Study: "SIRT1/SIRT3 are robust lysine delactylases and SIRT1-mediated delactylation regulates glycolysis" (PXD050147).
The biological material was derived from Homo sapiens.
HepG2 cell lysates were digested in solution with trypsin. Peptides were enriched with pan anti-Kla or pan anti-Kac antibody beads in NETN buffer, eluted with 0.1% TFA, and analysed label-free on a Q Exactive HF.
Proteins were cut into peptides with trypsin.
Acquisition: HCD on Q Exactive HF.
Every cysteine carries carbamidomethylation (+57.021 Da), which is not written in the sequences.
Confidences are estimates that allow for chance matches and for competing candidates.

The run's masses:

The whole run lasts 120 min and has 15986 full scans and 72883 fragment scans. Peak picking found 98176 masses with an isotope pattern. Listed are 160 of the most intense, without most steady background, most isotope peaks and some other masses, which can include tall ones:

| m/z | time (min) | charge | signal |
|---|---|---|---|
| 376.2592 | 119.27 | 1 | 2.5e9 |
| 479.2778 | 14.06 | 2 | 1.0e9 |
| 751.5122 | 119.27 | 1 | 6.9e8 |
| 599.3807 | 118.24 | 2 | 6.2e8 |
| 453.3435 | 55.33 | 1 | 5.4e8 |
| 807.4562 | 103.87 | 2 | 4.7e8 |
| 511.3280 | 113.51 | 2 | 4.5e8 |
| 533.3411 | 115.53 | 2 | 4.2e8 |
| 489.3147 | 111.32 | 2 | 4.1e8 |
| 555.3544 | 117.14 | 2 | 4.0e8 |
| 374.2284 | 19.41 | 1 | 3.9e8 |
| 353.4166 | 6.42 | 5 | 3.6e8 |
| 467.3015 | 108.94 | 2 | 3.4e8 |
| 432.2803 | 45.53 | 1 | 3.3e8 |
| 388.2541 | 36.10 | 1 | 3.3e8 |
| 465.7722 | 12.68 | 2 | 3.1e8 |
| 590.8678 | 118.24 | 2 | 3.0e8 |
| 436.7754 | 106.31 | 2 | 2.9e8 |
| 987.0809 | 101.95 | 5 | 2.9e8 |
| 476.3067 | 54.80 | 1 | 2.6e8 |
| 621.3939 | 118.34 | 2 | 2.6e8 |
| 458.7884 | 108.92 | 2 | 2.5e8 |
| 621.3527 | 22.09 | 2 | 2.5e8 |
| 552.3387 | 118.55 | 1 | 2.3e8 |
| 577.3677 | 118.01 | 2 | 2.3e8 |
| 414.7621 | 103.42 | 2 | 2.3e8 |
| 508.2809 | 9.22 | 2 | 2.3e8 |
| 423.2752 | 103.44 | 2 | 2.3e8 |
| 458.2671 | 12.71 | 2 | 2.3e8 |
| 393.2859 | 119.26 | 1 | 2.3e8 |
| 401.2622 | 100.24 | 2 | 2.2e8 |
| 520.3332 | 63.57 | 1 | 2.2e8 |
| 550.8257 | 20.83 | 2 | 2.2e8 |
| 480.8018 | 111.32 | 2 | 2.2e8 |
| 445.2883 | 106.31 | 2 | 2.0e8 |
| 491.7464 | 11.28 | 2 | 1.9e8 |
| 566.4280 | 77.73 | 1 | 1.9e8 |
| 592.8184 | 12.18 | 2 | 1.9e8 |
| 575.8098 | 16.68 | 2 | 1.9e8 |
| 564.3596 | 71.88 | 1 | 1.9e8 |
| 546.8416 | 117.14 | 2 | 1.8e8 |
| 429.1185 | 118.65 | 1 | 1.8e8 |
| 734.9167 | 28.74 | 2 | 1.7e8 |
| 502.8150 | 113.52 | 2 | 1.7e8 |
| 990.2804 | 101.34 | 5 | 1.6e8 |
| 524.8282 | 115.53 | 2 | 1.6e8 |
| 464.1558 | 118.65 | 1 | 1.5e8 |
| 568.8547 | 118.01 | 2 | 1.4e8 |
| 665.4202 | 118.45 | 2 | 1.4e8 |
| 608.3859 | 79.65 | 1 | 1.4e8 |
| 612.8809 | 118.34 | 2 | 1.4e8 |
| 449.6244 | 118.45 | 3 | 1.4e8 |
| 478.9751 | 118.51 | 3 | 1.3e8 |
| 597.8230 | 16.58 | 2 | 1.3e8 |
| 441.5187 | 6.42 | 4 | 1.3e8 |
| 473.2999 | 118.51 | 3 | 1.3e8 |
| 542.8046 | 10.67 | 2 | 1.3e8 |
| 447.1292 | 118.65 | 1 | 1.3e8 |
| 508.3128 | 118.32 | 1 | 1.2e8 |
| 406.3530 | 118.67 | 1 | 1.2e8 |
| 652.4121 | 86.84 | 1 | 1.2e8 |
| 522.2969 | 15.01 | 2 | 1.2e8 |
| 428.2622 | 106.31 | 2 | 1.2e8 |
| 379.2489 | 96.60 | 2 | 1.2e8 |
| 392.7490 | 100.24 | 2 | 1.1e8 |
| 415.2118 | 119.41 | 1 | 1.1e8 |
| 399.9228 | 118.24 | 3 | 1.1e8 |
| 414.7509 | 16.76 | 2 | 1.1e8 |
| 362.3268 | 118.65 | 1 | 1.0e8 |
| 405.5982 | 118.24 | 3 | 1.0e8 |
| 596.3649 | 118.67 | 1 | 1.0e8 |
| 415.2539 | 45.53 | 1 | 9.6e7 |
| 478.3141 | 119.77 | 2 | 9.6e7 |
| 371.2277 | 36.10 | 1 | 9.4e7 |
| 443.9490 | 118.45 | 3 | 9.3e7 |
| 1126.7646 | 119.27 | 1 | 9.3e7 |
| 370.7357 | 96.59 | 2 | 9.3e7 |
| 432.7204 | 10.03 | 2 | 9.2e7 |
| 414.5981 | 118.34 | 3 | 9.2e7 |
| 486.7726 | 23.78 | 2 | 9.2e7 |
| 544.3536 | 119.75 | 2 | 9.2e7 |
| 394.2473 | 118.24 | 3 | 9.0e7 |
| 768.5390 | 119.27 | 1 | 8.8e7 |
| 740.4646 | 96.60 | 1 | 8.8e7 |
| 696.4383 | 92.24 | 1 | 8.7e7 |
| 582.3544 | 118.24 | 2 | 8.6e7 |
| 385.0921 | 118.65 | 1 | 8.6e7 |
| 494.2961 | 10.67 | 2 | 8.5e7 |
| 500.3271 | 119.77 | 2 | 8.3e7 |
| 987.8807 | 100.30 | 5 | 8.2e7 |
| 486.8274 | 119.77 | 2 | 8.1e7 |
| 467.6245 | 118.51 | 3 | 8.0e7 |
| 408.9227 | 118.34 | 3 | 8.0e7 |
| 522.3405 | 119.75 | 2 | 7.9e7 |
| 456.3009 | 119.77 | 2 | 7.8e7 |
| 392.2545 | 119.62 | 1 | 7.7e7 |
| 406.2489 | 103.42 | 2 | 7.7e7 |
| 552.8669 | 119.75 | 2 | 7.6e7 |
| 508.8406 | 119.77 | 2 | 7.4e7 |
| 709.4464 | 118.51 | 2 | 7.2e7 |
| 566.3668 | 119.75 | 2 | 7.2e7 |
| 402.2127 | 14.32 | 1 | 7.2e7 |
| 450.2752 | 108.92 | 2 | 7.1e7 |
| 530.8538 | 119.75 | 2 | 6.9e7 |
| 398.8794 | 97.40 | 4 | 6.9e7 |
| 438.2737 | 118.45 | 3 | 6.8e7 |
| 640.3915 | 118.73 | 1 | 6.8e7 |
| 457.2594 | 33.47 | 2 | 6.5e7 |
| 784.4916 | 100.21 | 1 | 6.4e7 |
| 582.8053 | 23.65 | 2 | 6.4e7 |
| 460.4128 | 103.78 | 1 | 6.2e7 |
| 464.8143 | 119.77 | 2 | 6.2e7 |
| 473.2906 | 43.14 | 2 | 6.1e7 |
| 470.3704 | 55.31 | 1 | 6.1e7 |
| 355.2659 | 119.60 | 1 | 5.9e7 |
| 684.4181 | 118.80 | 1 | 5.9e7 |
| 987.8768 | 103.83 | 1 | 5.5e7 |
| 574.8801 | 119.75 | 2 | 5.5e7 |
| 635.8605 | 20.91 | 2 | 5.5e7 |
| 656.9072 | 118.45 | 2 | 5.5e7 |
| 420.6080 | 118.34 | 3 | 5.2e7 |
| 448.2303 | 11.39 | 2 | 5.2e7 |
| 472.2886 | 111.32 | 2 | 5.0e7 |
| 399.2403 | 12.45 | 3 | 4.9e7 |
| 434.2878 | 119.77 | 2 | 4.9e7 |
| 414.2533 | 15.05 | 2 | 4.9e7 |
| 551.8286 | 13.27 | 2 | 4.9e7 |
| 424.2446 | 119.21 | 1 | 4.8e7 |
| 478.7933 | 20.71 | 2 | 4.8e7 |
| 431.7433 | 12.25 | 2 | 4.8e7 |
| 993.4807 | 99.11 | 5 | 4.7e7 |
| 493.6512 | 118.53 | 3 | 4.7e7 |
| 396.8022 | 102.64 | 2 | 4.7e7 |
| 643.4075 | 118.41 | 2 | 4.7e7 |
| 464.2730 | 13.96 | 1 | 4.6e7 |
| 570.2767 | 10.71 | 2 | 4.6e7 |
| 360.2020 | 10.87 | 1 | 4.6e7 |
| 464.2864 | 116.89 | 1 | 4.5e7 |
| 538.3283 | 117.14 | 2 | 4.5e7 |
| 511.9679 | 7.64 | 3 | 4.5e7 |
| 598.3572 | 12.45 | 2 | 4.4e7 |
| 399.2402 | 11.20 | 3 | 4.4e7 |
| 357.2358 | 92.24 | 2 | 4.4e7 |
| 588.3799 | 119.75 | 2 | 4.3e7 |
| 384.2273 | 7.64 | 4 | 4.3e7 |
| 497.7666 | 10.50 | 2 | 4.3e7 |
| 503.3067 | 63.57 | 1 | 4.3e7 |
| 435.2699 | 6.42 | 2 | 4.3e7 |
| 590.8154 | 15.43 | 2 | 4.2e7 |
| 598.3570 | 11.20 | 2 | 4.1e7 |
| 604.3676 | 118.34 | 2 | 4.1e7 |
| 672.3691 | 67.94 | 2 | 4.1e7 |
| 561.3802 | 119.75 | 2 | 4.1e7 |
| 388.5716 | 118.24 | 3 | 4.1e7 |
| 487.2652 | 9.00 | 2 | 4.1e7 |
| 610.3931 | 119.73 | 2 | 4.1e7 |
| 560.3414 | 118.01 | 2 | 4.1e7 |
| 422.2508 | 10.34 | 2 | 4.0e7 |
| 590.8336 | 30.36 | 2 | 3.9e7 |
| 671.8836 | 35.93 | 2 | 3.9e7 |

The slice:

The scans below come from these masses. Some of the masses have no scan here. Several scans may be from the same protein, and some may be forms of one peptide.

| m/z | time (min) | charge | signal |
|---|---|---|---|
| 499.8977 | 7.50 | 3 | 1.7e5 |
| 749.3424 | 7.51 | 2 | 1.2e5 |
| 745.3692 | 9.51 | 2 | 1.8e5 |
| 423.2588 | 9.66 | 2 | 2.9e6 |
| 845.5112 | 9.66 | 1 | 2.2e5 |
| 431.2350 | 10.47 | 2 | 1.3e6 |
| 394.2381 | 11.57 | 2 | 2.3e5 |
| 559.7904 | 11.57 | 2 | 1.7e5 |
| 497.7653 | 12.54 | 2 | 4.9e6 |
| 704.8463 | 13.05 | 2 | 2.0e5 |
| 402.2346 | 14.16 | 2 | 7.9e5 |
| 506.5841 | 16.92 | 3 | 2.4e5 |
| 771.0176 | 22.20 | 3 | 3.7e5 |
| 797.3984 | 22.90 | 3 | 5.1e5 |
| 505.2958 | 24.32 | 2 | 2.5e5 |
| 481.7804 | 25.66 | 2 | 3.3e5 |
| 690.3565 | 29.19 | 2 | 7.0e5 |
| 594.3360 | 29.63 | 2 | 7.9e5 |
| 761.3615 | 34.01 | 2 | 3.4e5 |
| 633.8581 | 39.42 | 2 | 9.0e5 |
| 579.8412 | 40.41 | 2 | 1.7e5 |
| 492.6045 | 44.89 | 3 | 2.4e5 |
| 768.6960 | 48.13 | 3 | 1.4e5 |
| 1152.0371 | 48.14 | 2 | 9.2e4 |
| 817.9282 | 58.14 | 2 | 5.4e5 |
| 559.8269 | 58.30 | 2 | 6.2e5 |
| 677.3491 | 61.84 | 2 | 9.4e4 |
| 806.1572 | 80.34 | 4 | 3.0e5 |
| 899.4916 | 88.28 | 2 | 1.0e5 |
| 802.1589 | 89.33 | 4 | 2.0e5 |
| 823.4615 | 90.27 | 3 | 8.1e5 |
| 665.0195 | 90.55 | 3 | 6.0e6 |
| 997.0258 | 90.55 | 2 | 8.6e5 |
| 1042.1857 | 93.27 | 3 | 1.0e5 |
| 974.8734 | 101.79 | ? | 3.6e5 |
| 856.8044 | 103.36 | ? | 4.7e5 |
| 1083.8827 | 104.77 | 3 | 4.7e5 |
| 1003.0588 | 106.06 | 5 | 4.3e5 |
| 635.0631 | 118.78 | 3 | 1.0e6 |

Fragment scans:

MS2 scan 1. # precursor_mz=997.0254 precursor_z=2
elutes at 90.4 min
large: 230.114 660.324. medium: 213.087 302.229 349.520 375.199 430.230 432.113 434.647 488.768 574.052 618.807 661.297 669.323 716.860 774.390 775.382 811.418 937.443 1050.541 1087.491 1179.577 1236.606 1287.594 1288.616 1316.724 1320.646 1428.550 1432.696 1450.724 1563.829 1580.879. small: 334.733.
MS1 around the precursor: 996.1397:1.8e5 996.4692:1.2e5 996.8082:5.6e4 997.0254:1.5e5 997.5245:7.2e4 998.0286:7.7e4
Assigned peaks: y(2)-NH3 213.087, y(2) 230.114, y(3) 430.230, b(11)(2+) 618.807, b(12)-H2O(2+) 660.324, b(6) 661.297, b(12)(2+) 669.323, b(13)-H2O(2+) 716.860, b(7) 774.390, b(8) 937.443, b(9) 1050.541, b(10) 1179.577, b(11) 1236.606, b(13)-H2O 1432.696, b(13) 1450.724, b(14) 1563.829
First choice: ALSDHHIYLEGTLLK(lac)PN
ID confidence: 90%
Alternatives: none in contention
Protein: Fructose-bisphosphate aldolase A (ALDOA, P04075)

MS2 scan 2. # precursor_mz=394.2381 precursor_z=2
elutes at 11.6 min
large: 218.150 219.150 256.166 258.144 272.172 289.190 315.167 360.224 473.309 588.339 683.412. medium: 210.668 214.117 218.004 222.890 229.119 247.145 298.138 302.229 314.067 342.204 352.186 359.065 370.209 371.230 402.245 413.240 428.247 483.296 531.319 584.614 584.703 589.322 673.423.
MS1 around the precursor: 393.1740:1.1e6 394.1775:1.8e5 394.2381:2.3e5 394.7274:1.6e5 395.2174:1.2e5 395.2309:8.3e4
Assigned peaks: internal-AAA 214.117, y(2) 218.150, internal-LAA 256.166, y(3) 289.190, b(2)-NH3 298.138, b(2) 315.167, y(4) 360.224, b(3) 428.247, y(5) 473.309, y(6) 673.423
First choice: NK(lac)LAAAK
ID confidence: 65%
Alternatives: NK(lac)IAAAK (confidence 25%)
The I/L forms fit the peaks equally well.
Protein: Fos-related antigen 2 (FOSL2, P15408) (or a close relative)

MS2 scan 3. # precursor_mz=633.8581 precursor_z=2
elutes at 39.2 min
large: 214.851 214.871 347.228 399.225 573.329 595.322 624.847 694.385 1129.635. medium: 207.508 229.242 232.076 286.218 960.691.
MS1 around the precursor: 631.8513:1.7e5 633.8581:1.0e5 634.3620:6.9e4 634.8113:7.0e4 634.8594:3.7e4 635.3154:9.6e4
Assigned peaks: y(3) 347.228, y(5) 573.329, b(5) 595.322, parent-H2O(2+) 624.847, b(6) 694.385, y(10) 1129.635
First choice: HGSK(lac)LVPESLK
ID confidence: 40%
Alternatives: none in contention
Protein: Spartin (SPART, Q8N0X7), if the peptide is right

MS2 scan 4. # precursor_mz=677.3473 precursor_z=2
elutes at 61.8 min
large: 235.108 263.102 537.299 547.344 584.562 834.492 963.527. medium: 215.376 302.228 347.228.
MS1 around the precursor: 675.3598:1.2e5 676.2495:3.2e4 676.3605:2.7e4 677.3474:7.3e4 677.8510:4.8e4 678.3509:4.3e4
Assigned peaks: a(2) 235.108, b(2) 263.102, y(3) 347.228, y(9)-H2O(2+) 537.299, y(4) 547.344, y(7) 834.492, y(8) 963.527
First choice: DFQESSIK(lac)SLK
ID confidence: 90%
Alternatives: none in contention
Protein: BRCA1-A complex subunit RAP80 (UIMC1, Q96RL1)

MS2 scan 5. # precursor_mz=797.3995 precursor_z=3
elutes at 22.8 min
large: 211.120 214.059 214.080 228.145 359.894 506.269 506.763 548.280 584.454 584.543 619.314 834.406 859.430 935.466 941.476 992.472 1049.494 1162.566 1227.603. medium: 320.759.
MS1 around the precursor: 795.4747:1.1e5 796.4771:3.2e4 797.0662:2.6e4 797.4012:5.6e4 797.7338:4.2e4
Assigned peaks: b(2)-NH3 211.120, b(2) 228.145, b(10)(2+) 506.269, y(5) 548.280, y(6) 619.314, y(8) 834.406, y(9) 935.466, y(10) 992.472, y(11) 1049.494, y(12) 1162.566, b(12) 1227.603
First choice: ARPPSGSSK(lac)ATDLGGTSQAGTSQR as its M+1 isotope
ID confidence: 40%
Alternatives: none in contention
Protein: Zinc finger CCCH-type antiviral protein 1 (ZC3HAV1, Q7Z2W4), if the peptide is right

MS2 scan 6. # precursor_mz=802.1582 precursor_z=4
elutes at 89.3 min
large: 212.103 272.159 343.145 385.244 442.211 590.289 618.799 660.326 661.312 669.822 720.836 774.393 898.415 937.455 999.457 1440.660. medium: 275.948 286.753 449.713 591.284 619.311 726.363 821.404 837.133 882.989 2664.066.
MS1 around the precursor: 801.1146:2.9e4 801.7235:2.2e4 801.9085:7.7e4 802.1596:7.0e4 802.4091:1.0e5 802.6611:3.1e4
Assigned peaks: internal-PN 212.103, b(3) 272.159, internal-GTLL 385.244, internal-PNMV 442.211, y(8)(2+) 449.713, b(10)(2+) 590.289, b(11)(2+) 618.799, b(12)-H2O(2+) 660.326, b(6) 661.312, y(13)(2+) 720.836, b(7) 774.393, y(8) 898.415, b(8) 937.455, y(9) 999.457, y(13) 1440.660
First choice: ALSDHHIYLEGTLLK(lac)PNMVTPGHACTQK as its M+2 isotope
ID confidence: 40%
Alternatives: none in contention
Protein: Fructose-bisphosphate aldolase A (ALDOA, P04075), if the peptide is right

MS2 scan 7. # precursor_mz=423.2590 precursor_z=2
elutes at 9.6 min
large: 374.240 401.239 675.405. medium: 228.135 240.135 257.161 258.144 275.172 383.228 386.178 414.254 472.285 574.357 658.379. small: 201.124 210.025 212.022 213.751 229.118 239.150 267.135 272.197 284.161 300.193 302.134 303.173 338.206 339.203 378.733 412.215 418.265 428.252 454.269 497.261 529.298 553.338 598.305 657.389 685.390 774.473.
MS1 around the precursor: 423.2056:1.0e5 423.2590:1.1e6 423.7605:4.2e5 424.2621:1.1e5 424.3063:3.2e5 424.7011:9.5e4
Assigned peaks: internal-VT 201.124, internal-VQ 228.135, y(2)-H2O 257.161, y(2)-NH3 258.144, internal-K(lac)V-CO 272.197, y(2) 275.172, internal-K(lac)V 300.193, y(5)(2+) 338.206, y(3) 374.240, y(6)-H2O(2+) 378.733, internal-VTK(lac)-H2O 383.228, internal-VTK(lac) 401.239, parent-H2O(2+) 414.254, internal-K(lac)VQ 428.252, b(4)-H2O 454.269, internal-TK(lac)VQ 529.298, b(5)-H2O 553.338, y(4) 574.357, y(5)-H2O 657.389, y(5)-NH3 658.379, y(5) 675.405, y(6) 774.473
First choice: AVTK(lac)VQK
ID confidence: 90%
Alternatives: none in contention
Protein: Histone H2B type 2-F (H2BC18, Q5QNW6)

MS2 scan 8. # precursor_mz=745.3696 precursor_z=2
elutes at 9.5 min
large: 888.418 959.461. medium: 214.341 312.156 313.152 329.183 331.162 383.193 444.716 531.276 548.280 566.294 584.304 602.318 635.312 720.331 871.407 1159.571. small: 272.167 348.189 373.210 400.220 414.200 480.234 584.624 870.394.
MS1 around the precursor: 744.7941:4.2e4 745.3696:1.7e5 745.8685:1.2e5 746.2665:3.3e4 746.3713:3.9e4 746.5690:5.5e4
Assigned peaks: b(3)-H2O 313.152, internal-QK(lac) 329.183, b(3) 331.162, internal-QK(lac)A 400.220, y(9)(2+) 444.716, y(10)(2+) 480.234, b(4) 531.276, y(5) 548.280, b(5)-H2O 584.304, b(5) 602.318, y(12)-H2O(2+) 635.312, y(7) 720.331, y(9)-H2O 870.394, y(9)-NH3 871.407, y(9) 888.418, y(10) 959.461, y(11) 1159.571
First choice: TTQK(lac)APAGDGSQTR
ID confidence: 40%
Alternatives: none in contention
Protein: HAUS augmin-like complex subunit 8 (HAUS8, Q9BT25), if the peptide is right

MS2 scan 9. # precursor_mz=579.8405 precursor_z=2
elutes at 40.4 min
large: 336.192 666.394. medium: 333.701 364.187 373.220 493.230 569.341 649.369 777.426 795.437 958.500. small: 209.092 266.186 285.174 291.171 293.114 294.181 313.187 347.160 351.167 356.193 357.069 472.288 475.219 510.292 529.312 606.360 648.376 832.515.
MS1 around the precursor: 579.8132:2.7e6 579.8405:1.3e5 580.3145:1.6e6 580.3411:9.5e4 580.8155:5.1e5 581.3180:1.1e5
Assigned peaks: y(9)(2+) 529.312, y(7) 832.515
First choice: TPQLAKTISK(lac)
ID confidence: 35%
Alternatives: none in contention
Protein: HAUS augmin-like complex subunit 8 (HAUS8, Q9BT25), if the peptide is right

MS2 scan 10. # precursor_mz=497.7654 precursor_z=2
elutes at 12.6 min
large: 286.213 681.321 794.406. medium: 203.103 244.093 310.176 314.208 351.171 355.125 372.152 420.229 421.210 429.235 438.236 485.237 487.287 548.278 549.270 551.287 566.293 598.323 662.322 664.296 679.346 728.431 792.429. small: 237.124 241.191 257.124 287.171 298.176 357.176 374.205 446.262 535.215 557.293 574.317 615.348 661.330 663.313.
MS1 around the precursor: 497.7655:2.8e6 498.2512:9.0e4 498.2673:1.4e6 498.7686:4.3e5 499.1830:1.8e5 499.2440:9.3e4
Assigned peaks: internal-DQ 244.093, internal-QQ 257.124, a(2) 286.213, y(2) 310.176, b(2) 314.208, internal-LDQ 357.176, internal-DQQ 372.152, y(3)-NH3 421.210, b(3) 429.235, y(3) 438.236, internal-LDQQ 485.237, internal-DQQY 535.215, y(4)-NH3 549.270, b(4) 557.293, y(4) 566.293, y(5)-H2O 663.313, y(5)-NH3 664.296, y(5) 681.321, y(6) 794.406
First choice: K(lac)LDQQYK
ID confidence: 90%
Alternatives: none in contention
Protein: Sin3 histone deacetylase corepressor complex component SDS3 (SUDS3, Q9H7L9)

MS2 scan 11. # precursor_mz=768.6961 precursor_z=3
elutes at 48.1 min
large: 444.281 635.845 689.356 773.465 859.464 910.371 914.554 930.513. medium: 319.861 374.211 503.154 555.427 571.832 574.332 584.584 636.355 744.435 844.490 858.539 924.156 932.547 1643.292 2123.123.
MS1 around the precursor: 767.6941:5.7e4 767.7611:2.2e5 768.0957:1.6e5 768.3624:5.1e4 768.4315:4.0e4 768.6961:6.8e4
Assigned peaks: y(3) 374.211, y(4) 574.332, y(5) 689.356, y(7) 859.464, b(8)-H2O 910.371, y(8) 930.513
First choice: QEPLEEDSPSSSSAGLDK(lac)AQR as its M+1 isotope
ID confidence: 40%
Alternatives: none in contention
Protein: Fos-related antigen 2 (FOSL2, P15408), if the peptide is right

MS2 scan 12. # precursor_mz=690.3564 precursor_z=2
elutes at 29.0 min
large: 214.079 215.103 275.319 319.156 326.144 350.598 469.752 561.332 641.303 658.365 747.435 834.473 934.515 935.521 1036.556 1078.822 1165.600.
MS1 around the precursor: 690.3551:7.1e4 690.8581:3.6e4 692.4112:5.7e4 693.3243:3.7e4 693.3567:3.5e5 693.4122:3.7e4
Assigned peaks: b(2) 215.103, y(4) 561.332, y(6) 747.435, y(7) 834.473, y(8) 935.521, y(9) 1036.556, y(10) 1165.600
First choice: DVETTSSVSVK(lac)R
ID confidence: 90%
Alternatives: none in contention
Protein: BRCA1-A complex subunit RAP80 (UIMC1, Q96RL1)

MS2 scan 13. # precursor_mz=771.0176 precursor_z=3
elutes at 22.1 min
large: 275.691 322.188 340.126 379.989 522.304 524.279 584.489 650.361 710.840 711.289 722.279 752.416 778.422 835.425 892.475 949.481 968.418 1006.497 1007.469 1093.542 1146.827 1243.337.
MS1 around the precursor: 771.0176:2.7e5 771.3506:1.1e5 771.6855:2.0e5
Assigned peaks: y(2) 322.188, y(3) 522.304, y(4) 650.361, y(5) 778.422, y(7) 892.475, y(8) 949.481, b(11) 968.418, y(9) 1006.497, y(10) 1093.542
First choice: GSSGSPAHAESYSSGGGGQQK(lac)FR
ID confidence: 40%
Alternatives: none in contention
Protein: Fos-related antigen 2 (FOSL2, P15408), if the peptide is right

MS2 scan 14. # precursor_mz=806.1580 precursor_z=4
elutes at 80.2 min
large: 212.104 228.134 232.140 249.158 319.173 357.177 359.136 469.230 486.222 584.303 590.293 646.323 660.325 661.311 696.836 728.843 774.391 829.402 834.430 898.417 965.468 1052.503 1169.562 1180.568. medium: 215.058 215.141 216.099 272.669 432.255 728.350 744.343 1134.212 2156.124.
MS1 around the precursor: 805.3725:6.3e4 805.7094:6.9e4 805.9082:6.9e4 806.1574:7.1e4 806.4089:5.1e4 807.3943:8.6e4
Assigned peaks: internal-PNM(ox) 359.136, b(8)(2+) 469.230, y(13)(3+) 486.222, b(10)(2+) 590.293, b(12)-H2O(2+) 660.325, b(6) 661.311, y(13)-CH4SO(2+) 696.836, y(13)(2+) 728.843, y(6) 744.343, b(7) 774.391, y(8) 898.417
First choice: ALSDHHIYLEGTLLK(lac)PNM(ox)VTPGHACTQK as its M+2 isotope
ID confidence: 40%
Alternatives: none in contention
Protein: Fructose-bisphosphate aldolase A (ALDOA, P04075), if the peptide is right

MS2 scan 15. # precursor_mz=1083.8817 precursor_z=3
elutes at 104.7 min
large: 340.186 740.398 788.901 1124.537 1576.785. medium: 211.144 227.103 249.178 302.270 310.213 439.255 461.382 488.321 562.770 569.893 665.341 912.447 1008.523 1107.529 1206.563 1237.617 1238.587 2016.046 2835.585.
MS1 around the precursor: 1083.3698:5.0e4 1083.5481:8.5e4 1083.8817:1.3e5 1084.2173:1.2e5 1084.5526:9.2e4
Assigned peaks: internal-PI 211.144, internal-EP 227.103, internal-IVP 310.213, internal-PEI 340.186, internal-PIVE 439.255, y(3) 488.321, y(9)(2+) 562.770, y(5) 740.398, y(13)(2+) 788.901, y(7) 912.447, y(9) 1124.537, y(10) 1237.617, y(13) 1576.785
First choice: YASICQQNGIVPIVEPEILPDGDHDLK(lac)R as its M+1 isotope
ID confidence: 25%
Alternatives: YASICQQN(deam)GIVPIVEPEILPDGDHDLK(lac)R (confidence 10%)
A deamidated peptide is hard to tell from a heavier isotope of the unmodified one.
Protein: Fructose-bisphosphate aldolase A (ALDOA, P04075) (or a close relative), if the peptide is right

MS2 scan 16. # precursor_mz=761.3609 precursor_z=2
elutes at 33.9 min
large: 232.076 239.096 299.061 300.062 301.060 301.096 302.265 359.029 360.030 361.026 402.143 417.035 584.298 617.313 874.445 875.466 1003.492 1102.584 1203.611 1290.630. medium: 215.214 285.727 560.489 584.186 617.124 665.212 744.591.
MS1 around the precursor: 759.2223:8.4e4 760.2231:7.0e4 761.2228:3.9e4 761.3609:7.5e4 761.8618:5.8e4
Assigned peaks: b(2) 232.076, b(3)-H2O 301.096, b(4)-H2O 402.143, y(4) 617.313, y(6) 874.445, y(7) 1003.492, y(8) 1102.584, y(9) 1203.611, y(10) 1290.630
First choice: ACSTVEGK(lac)WQQR
ID confidence: 90%
Alternatives: none in contention
Protein: BRCA1-A complex subunit RAP80 (UIMC1, Q96RL1)

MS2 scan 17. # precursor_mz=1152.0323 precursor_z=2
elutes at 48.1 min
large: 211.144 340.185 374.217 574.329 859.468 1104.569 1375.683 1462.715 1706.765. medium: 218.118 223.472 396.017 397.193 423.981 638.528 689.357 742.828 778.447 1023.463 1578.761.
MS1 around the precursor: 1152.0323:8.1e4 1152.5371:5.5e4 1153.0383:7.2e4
Assigned peaks: internal-PL 211.144, internal-EPL 340.185, y(3) 374.217, y(4) 574.329, y(5) 689.357, y(7) 859.468, y(10) 1104.569, y(13) 1375.683, y(14) 1462.715, y(16) 1706.765
First choice: QEPLEEDSPSSSSAGLDK(lac)AQR
ID confidence: 40%
Alternatives: none in contention
Protein: Fos-related antigen 2 (FOSL2, P15408), if the peptide is right

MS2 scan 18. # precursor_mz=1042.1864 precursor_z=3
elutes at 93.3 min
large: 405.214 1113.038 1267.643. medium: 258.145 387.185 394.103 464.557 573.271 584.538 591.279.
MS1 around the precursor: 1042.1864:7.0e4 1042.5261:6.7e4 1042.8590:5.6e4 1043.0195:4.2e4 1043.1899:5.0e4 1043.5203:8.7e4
Assigned peaks: b(2) 258.145, b(3) 405.214, b(5)-H2O 573.271, b(5) 591.279, y(20)(2+) 1113.038, y(23)(2+) 1267.643
First choice: K(lac)GFGEPVLPRPPSLIQNECGQGEQASEK
ID confidence: 40%
Alternatives: none in contention
Protein: BRCA1-A complex subunit RAP80 (UIMC1, Q96RL1), if the peptide is right

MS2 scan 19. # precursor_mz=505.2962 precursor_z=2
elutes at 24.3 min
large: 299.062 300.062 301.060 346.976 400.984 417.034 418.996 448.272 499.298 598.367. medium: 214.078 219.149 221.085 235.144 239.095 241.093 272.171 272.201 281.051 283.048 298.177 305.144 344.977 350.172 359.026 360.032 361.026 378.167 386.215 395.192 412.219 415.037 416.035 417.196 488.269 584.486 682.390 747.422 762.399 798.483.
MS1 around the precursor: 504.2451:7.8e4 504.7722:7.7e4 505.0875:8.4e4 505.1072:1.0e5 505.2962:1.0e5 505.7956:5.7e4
Assigned peaks: y(2) 272.171, y(3) 386.215, b(3)-NH3 395.192, b(3) 412.219, y(7)(2+) 448.272, y(4) 499.298, y(5) 598.367, y(6) 798.483
First choice: NPK(lac)VLNPR
ID confidence: 90%
Alternatives: none in contention
Protein: RNA-binding protein NOB1 (NOB1, Q9ULX3)

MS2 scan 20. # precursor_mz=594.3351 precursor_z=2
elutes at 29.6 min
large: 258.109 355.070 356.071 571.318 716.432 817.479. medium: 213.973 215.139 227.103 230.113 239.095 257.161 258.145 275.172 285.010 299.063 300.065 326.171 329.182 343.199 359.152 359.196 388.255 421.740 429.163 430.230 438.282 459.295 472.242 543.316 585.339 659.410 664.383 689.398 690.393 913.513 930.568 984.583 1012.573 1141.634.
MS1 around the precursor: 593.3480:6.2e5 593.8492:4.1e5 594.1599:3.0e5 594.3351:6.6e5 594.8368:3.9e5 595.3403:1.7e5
Assigned peaks: internal-IT 215.139, a(3) 230.113, y(2)-H2O 257.161, b(3) 258.109, y(2)-NH3 258.145, y(2) 275.172, internal-GK(lac)A 329.182, internal-TGK(lac) 359.196, y(3) 388.255, internal-TGK(lac)A 430.230, y(4) 459.295, b(5) 472.242, y(5) 659.410, y(6) 716.432, y(7) 817.479, y(8) 930.568
First choice: GAEITGK(lac)AIQK
ID confidence: 90%
Alternatives: none in contention
Protein: Spartin (SPART, Q8N0X7)

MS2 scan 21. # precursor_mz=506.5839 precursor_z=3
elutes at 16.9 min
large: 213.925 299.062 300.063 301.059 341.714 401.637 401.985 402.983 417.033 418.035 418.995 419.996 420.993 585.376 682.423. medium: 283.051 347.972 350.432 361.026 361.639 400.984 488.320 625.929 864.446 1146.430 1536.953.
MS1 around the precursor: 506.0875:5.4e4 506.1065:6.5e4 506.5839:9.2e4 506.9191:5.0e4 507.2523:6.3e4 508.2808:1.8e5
Assigned peaks: y(5)(2+) 341.714, y(3) 488.320, y(4) 585.376, y(5) 682.423
First choice: NPENHEDPPLK(lac)R
ID confidence: 40%
Alternatives: none in contention
Protein: tRNA (guanine(37)-N(1))-methyltransferase (TRMT5, Q32P41), if the peptide is right

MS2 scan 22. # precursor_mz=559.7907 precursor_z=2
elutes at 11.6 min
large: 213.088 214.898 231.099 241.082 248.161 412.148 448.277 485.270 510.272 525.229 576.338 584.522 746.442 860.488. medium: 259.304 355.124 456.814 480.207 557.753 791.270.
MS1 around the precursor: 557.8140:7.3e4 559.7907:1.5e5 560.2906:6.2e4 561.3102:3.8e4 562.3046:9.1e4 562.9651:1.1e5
Assigned peaks: a(2) 231.099, b(2)-H2O 241.082, y(2) 248.161, b(3)-H2O 355.124, b(4)-H2O 412.148, y(3) 448.277, b(5)-H2O 525.229, y(4) 576.338, y(6) 746.442, y(7) 860.488
First choice: EENGLQK(lac)TK
ID confidence: 90%
Alternatives: none in contention
Protein: BRCA1-A complex subunit RAP80 (UIMC1, Q96RL1)

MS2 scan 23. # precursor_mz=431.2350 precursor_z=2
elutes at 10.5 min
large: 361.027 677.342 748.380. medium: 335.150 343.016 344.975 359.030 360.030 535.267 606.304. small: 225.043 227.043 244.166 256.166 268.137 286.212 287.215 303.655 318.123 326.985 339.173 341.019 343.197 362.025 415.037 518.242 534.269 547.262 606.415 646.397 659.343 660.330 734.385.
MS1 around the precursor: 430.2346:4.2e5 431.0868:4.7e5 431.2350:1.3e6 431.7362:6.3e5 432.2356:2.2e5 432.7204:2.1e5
Assigned peaks: b(3) 256.166, y(4)(2+) 303.655, y(2)-NH3 318.123, y(2) 335.150, y(5)(2+) 339.173, internal-AAK(lac) 343.197, y(3)-NH3 518.242, y(3) 535.267, y(4) 606.304, y(5) 677.342, y(6) 748.380
First choice: LAAAK(lac)CR
ID confidence: 65%
Alternatives: IAAAK(lac)CR (confidence 25%)
The I/L forms fit the peaks equally well.
Protein: Fos-related antigen 2 (FOSL2, P15408) (or a close relative)

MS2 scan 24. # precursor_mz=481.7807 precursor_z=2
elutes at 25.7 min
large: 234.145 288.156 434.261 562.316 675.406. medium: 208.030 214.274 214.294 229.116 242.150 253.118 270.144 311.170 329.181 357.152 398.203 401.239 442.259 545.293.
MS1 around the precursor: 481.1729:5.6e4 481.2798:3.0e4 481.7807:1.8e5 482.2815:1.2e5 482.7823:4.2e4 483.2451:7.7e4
Assigned peaks: y(2) 234.145, internal-LQ 242.150, b(3)-H2O 270.144, b(3) 288.156, internal-QK(lac) 329.181, b(4) 401.239, y(3) 434.261, y(4)-NH3 545.293, y(4) 562.316, y(5) 675.406
First choice: SSLLQK(lac)SK
ID confidence: 85%
Alternatives: none in contention
Protein: HAUS augmin-like complex subunit 8 (HAUS8, Q9BT25)

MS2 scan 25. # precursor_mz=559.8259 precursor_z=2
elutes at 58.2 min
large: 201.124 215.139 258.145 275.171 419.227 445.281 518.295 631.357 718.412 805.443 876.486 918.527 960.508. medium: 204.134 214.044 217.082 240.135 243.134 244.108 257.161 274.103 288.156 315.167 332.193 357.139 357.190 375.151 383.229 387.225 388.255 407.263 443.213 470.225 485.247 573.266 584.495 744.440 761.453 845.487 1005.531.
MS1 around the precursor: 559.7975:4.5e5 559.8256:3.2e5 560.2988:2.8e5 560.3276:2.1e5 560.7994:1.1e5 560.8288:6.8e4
Assigned peaks: b(2) 201.124, y(2) 204.134, internal-SK(lac) 288.156, y(3)-NH3 315.167, y(3) 332.193, b(4)-H2O 383.229, internal-SK(lac)V 387.225, y(4) 419.227, y(5) 518.295, y(6) 718.412, y(7) 805.443, y(8) 918.527
First choice: SLLSK(lac)VSQGK
ID confidence: 90%
Alternatives: none in contention
Protein: DNA repair protein complementing XP-C cells (XPC, Q01831)

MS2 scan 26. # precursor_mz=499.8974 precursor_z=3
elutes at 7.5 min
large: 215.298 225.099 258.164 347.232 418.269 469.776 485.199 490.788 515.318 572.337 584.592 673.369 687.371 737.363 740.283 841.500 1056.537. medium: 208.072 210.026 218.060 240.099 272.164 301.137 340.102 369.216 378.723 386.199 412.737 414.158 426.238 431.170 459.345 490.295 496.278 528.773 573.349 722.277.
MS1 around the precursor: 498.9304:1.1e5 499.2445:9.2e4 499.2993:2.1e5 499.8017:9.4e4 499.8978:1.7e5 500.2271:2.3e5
Assigned peaks: b(2) 218.060, internal-SH 225.099, y(4)(2+) 258.164, internal-AK(lac) 272.164, y(2) 347.232, internal-PAK(lac) 369.216, y(3) 418.269, internal-GPAK(lac) 426.238, internal-PGGSAD 485.199, y(4) 515.318, y(11)(2+) 528.773, y(5) 572.337, y(6) 687.371, b(8)-H2O 722.277, b(8) 740.283, y(11) 1056.537
First choice: GCSHPGGSADGPAK(lac)K
ID confidence: 85%
Alternatives: none in contention
Protein: DNA repair protein complementing XP-C cells (XPC, Q01831)

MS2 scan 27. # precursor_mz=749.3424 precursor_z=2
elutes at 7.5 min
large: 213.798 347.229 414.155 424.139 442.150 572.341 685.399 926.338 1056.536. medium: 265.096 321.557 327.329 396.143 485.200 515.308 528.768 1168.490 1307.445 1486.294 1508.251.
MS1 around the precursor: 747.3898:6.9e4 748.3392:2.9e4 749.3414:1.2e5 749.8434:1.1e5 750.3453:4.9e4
Assigned peaks: y(2) 347.229, a(4) 414.155, b(4)-H2O 424.139, b(4) 442.150, internal-PGGSAD 485.200, y(11)(2+) 528.768, y(5) 572.341, b(10) 926.338, y(11) 1056.536
First choice: GCSHPGGSADGPAK(lac)K
ID confidence: 35%
Alternatives: none in contention
Protein: DNA repair protein complementing XP-C cells (XPC, Q01831), if the peptide is right

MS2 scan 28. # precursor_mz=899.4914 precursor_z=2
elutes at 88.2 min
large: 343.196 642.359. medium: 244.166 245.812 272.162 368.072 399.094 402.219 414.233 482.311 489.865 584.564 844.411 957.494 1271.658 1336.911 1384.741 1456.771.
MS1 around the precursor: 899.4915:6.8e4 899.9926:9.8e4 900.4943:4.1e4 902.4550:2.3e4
Assigned peaks: a(2) 244.166, b(2) 272.162, b(3) 343.196, b(4) 414.233, y(5) 642.359, y(7) 844.411, y(8) 957.494, y(12) 1271.658, y(13) 1384.741
First choice: K(lac)AAALSGGLLSDPELQR
ID confidence: 40%
Alternatives: none in contention
Protein: Non-receptor tyrosine-protein kinase TNK1 (TNK1, Q13470), if the peptide is right

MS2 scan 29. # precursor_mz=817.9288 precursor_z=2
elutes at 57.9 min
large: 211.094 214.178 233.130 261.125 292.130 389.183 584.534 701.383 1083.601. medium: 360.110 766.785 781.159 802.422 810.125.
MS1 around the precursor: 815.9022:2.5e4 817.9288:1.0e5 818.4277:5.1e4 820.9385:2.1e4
Assigned peaks: a(2) 233.130, b(2) 261.125, internal-YQ 292.130, b(3) 389.183, y(5) 701.383, y(6) 802.422, y(9) 1083.601
First choice: PYQYPALTPEQK(lac)K
ID confidence: 35%
Alternatives: none in contention
Protein: Fructose-bisphosphate aldolase A (ALDOA, P04075), if the peptide is right

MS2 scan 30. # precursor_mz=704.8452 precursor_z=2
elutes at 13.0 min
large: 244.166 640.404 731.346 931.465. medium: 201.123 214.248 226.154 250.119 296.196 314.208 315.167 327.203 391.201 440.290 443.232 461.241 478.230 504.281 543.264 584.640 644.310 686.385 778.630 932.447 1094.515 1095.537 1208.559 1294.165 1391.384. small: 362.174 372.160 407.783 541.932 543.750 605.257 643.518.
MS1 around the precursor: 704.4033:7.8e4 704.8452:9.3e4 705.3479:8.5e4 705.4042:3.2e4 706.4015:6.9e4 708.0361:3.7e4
Assigned peaks: b(2) 201.123, b(3) 315.167, b(4) 478.230, y(5) 543.264, y(6) 644.310, y(7) 731.346, y(8) 931.465, y(9) 1094.515, y(10) 1208.559
First choice: SLNYK(lac)STSSGHR
ID confidence: 75%
Alternatives: none in contention
Protein: Zinc finger CCCH-type antiviral protein 1 (ZC3HAV1, Q7Z2W4), if the peptide is right

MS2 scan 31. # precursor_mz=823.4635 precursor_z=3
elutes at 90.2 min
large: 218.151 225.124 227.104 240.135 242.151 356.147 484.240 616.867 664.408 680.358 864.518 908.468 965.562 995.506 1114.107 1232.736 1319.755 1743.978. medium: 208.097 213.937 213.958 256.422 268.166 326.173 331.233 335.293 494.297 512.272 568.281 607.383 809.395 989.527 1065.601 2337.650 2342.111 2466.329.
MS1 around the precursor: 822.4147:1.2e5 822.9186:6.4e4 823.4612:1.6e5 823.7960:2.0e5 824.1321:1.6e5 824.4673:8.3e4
Assigned peaks: y(2) 218.151, b(2)-NH3 225.124, internal-PE 227.104, b(2) 242.151, internal-PAV 268.166, internal-PVE 326.173, y(3) 331.233, internal-PEE 356.147, internal-PEEK 484.240, y(4) 494.297, internal-PVEVS 512.272, y(5) 607.383, y(11)(2+) 616.867, y(6) 664.408, internal-PEEKPV 680.358, y(7) 864.518, y(8) 965.562, y(19)(2+) 1065.601, y(20)(2+) 1114.107, y(11) 1232.736, y(12) 1319.755, y(16) 1743.978
First choice: IQPEEKPVEVSPAVTK(lac)GLYIAK
ID confidence: 90%
Alternatives: none in contention
Protein: Spartin (SPART, Q8N0X7)

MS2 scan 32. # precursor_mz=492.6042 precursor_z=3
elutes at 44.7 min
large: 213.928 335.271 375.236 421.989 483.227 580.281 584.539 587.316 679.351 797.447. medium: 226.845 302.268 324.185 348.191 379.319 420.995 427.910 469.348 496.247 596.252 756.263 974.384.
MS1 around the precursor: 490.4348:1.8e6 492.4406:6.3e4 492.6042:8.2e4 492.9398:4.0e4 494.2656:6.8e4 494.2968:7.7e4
Assigned peaks: y(2) 375.236, b(4) 483.227, b(5) 580.281, y(4) 587.316, b(6) 679.351, y(6) 797.447
First choice: RPNDPVPIPDK(lac)R
ID confidence: 40%
Alternatives: none in contention
Protein: Sin3 histone deacetylase corepressor complex component SDS3 (SUDS3, Q9H7L9), if the peptide is right

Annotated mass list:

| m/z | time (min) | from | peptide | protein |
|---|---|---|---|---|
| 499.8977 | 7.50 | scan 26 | GCSHPGGSADGPAK(lac)K | XPC |
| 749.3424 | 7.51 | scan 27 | GCSHPGGSADGPAK(lac)K (only a guess) | XPC, if the peptide is right |
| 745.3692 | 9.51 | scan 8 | TTQK(lac)APAGDGSQTR (only a guess) | HAUS8, if the peptide is right |
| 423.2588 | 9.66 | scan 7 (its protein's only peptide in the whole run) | AVTK(lac)VQK | H2BC18 (rests on one peptide) |
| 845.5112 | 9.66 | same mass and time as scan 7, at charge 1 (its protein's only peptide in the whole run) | AVTK(lac)VQK | H2BC18 (rests on one peptide) |
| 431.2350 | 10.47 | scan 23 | LAAAK(lac)CR (I or L uncertain) | FOSL2 (or a close relative) |
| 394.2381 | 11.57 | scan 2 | NK(lac)LAAAK (I or L uncertain) | FOSL2 (or a close relative) |
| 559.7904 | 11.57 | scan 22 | EENGLQK(lac)TK | UIMC1 |
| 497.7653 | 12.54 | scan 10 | K(lac)LDQQYK | SUDS3 |
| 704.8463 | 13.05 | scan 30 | SLNYK(lac)STSSGHR (uncertain) | ZC3HAV1, if the peptide is right |
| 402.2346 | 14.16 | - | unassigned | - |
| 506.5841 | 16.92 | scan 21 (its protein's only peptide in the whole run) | NPENHEDPPLK(lac)R (only a guess) | TRMT5, if the peptide is right (rests on one peptide) |
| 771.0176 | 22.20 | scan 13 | GSSGSPAHAESYSSGGGGQQK(lac)FR (only a guess) | FOSL2, if the peptide is right |
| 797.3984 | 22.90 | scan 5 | ARPPSGSSK(lac)ATDLGGTSQAGTSQR as its M+1 isotope (only a guess) | ZC3HAV1, if the peptide is right |
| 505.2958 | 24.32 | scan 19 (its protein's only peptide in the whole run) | NPK(lac)VLNPR | NOB1 (rests on one peptide) |
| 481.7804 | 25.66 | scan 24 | SSLLQK(lac)SK | HAUS8 |
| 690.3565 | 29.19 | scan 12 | DVETTSSVSVK(lac)R | UIMC1 |
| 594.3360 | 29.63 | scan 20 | GAEITGK(lac)AIQK | SPART |
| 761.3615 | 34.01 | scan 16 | ACSTVEGK(lac)WQQR | UIMC1 |
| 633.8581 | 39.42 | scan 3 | HGSK(lac)LVPESLK (only a guess) | SPART, if the peptide is right |
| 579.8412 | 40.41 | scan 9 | TPQLAKTISK(lac) (only a guess) | HAUS8, if the peptide is right |
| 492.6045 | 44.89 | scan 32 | RPNDPVPIPDK(lac)R (only a guess) | SUDS3, if the peptide is right |
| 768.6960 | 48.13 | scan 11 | QEPLEEDSPSSSSAGLDK(lac)AQR as its M+1 isotope (only a guess) | FOSL2, if the peptide is right |
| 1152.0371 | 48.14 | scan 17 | QEPLEEDSPSSSSAGLDK(lac)AQR (only a guess) | FOSL2, if the peptide is right |
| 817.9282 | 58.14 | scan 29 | PYQYPALTPEQK(lac)K (only a guess) | ALDOA, if the peptide is right |
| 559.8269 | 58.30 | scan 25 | SLLSK(lac)VSQGK | XPC |
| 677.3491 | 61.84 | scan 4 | DFQESSIK(lac)SLK | UIMC1 |
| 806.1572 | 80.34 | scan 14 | ALSDHHIYLEGTLLK(lac)PNM(ox)VTPGHACTQK as its M+2 isotope (only a guess) | ALDOA, if the peptide is right |
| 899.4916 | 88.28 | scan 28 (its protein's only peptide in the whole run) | K(lac)AAALSGGLLSDPELQR (only a guess) | TNK1, if the peptide is right (rests on one peptide) |
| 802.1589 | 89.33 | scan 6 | ALSDHHIYLEGTLLK(lac)PNMVTPGHACTQK as its M+2 isotope (only a guess) | ALDOA, if the peptide is right |
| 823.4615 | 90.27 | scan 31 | IQPEEKPVEVSPAVTK(lac)GLYIAK | SPART |
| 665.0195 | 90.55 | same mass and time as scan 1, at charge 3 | ALSDHHIYLEGTLLK(lac)PN | ALDOA |
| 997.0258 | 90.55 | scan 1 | ALSDHHIYLEGTLLK(lac)PN | ALDOA |
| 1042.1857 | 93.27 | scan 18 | K(lac)GFGEPVLPRPPSLIQNECGQGEQASEK (only a guess) | UIMC1, if the peptide is right |
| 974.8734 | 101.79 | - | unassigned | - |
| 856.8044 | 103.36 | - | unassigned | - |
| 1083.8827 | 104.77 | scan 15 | YASICQQNGIVPIVEPEILPDGDHDLK(lac)R as its M+1 isotope (only a guess) | ALDOA (or a close relative), if the peptide is right |
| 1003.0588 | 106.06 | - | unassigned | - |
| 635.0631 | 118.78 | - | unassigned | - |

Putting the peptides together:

- Scans 2 and 23: 2 peptides of Fos-related antigen 2 (FOSL2, P15408). These scans cover residues 134-142 of its 326 residues. Each could also come from a close relative. Scans 11, 13 and 17 may belong here too.
- Scans 4, 12, 16 and 22: 4 peptides of BRCA1-A complex subunit RAP80 (UIMC1, Q96RL1). These scans cover residues 21-32, 53-61, 375-385 and 600-611 of its 719 residues. Scan 18 may belong here too.
- Scans 20 and 31: 2 peptides of Spartin (SPART, Q8N0X7). These scans cover residues 441-451 and 460-481 of its 666 residues. Scan 3 may belong here too.
- Scans 25 and 26: 2 peptides of DNA repair protein complementing XP-C cells (XPC, Q01831). These scans cover residues 46-55 and 59-73 of its 940 residues. Scan 27 may belong here too.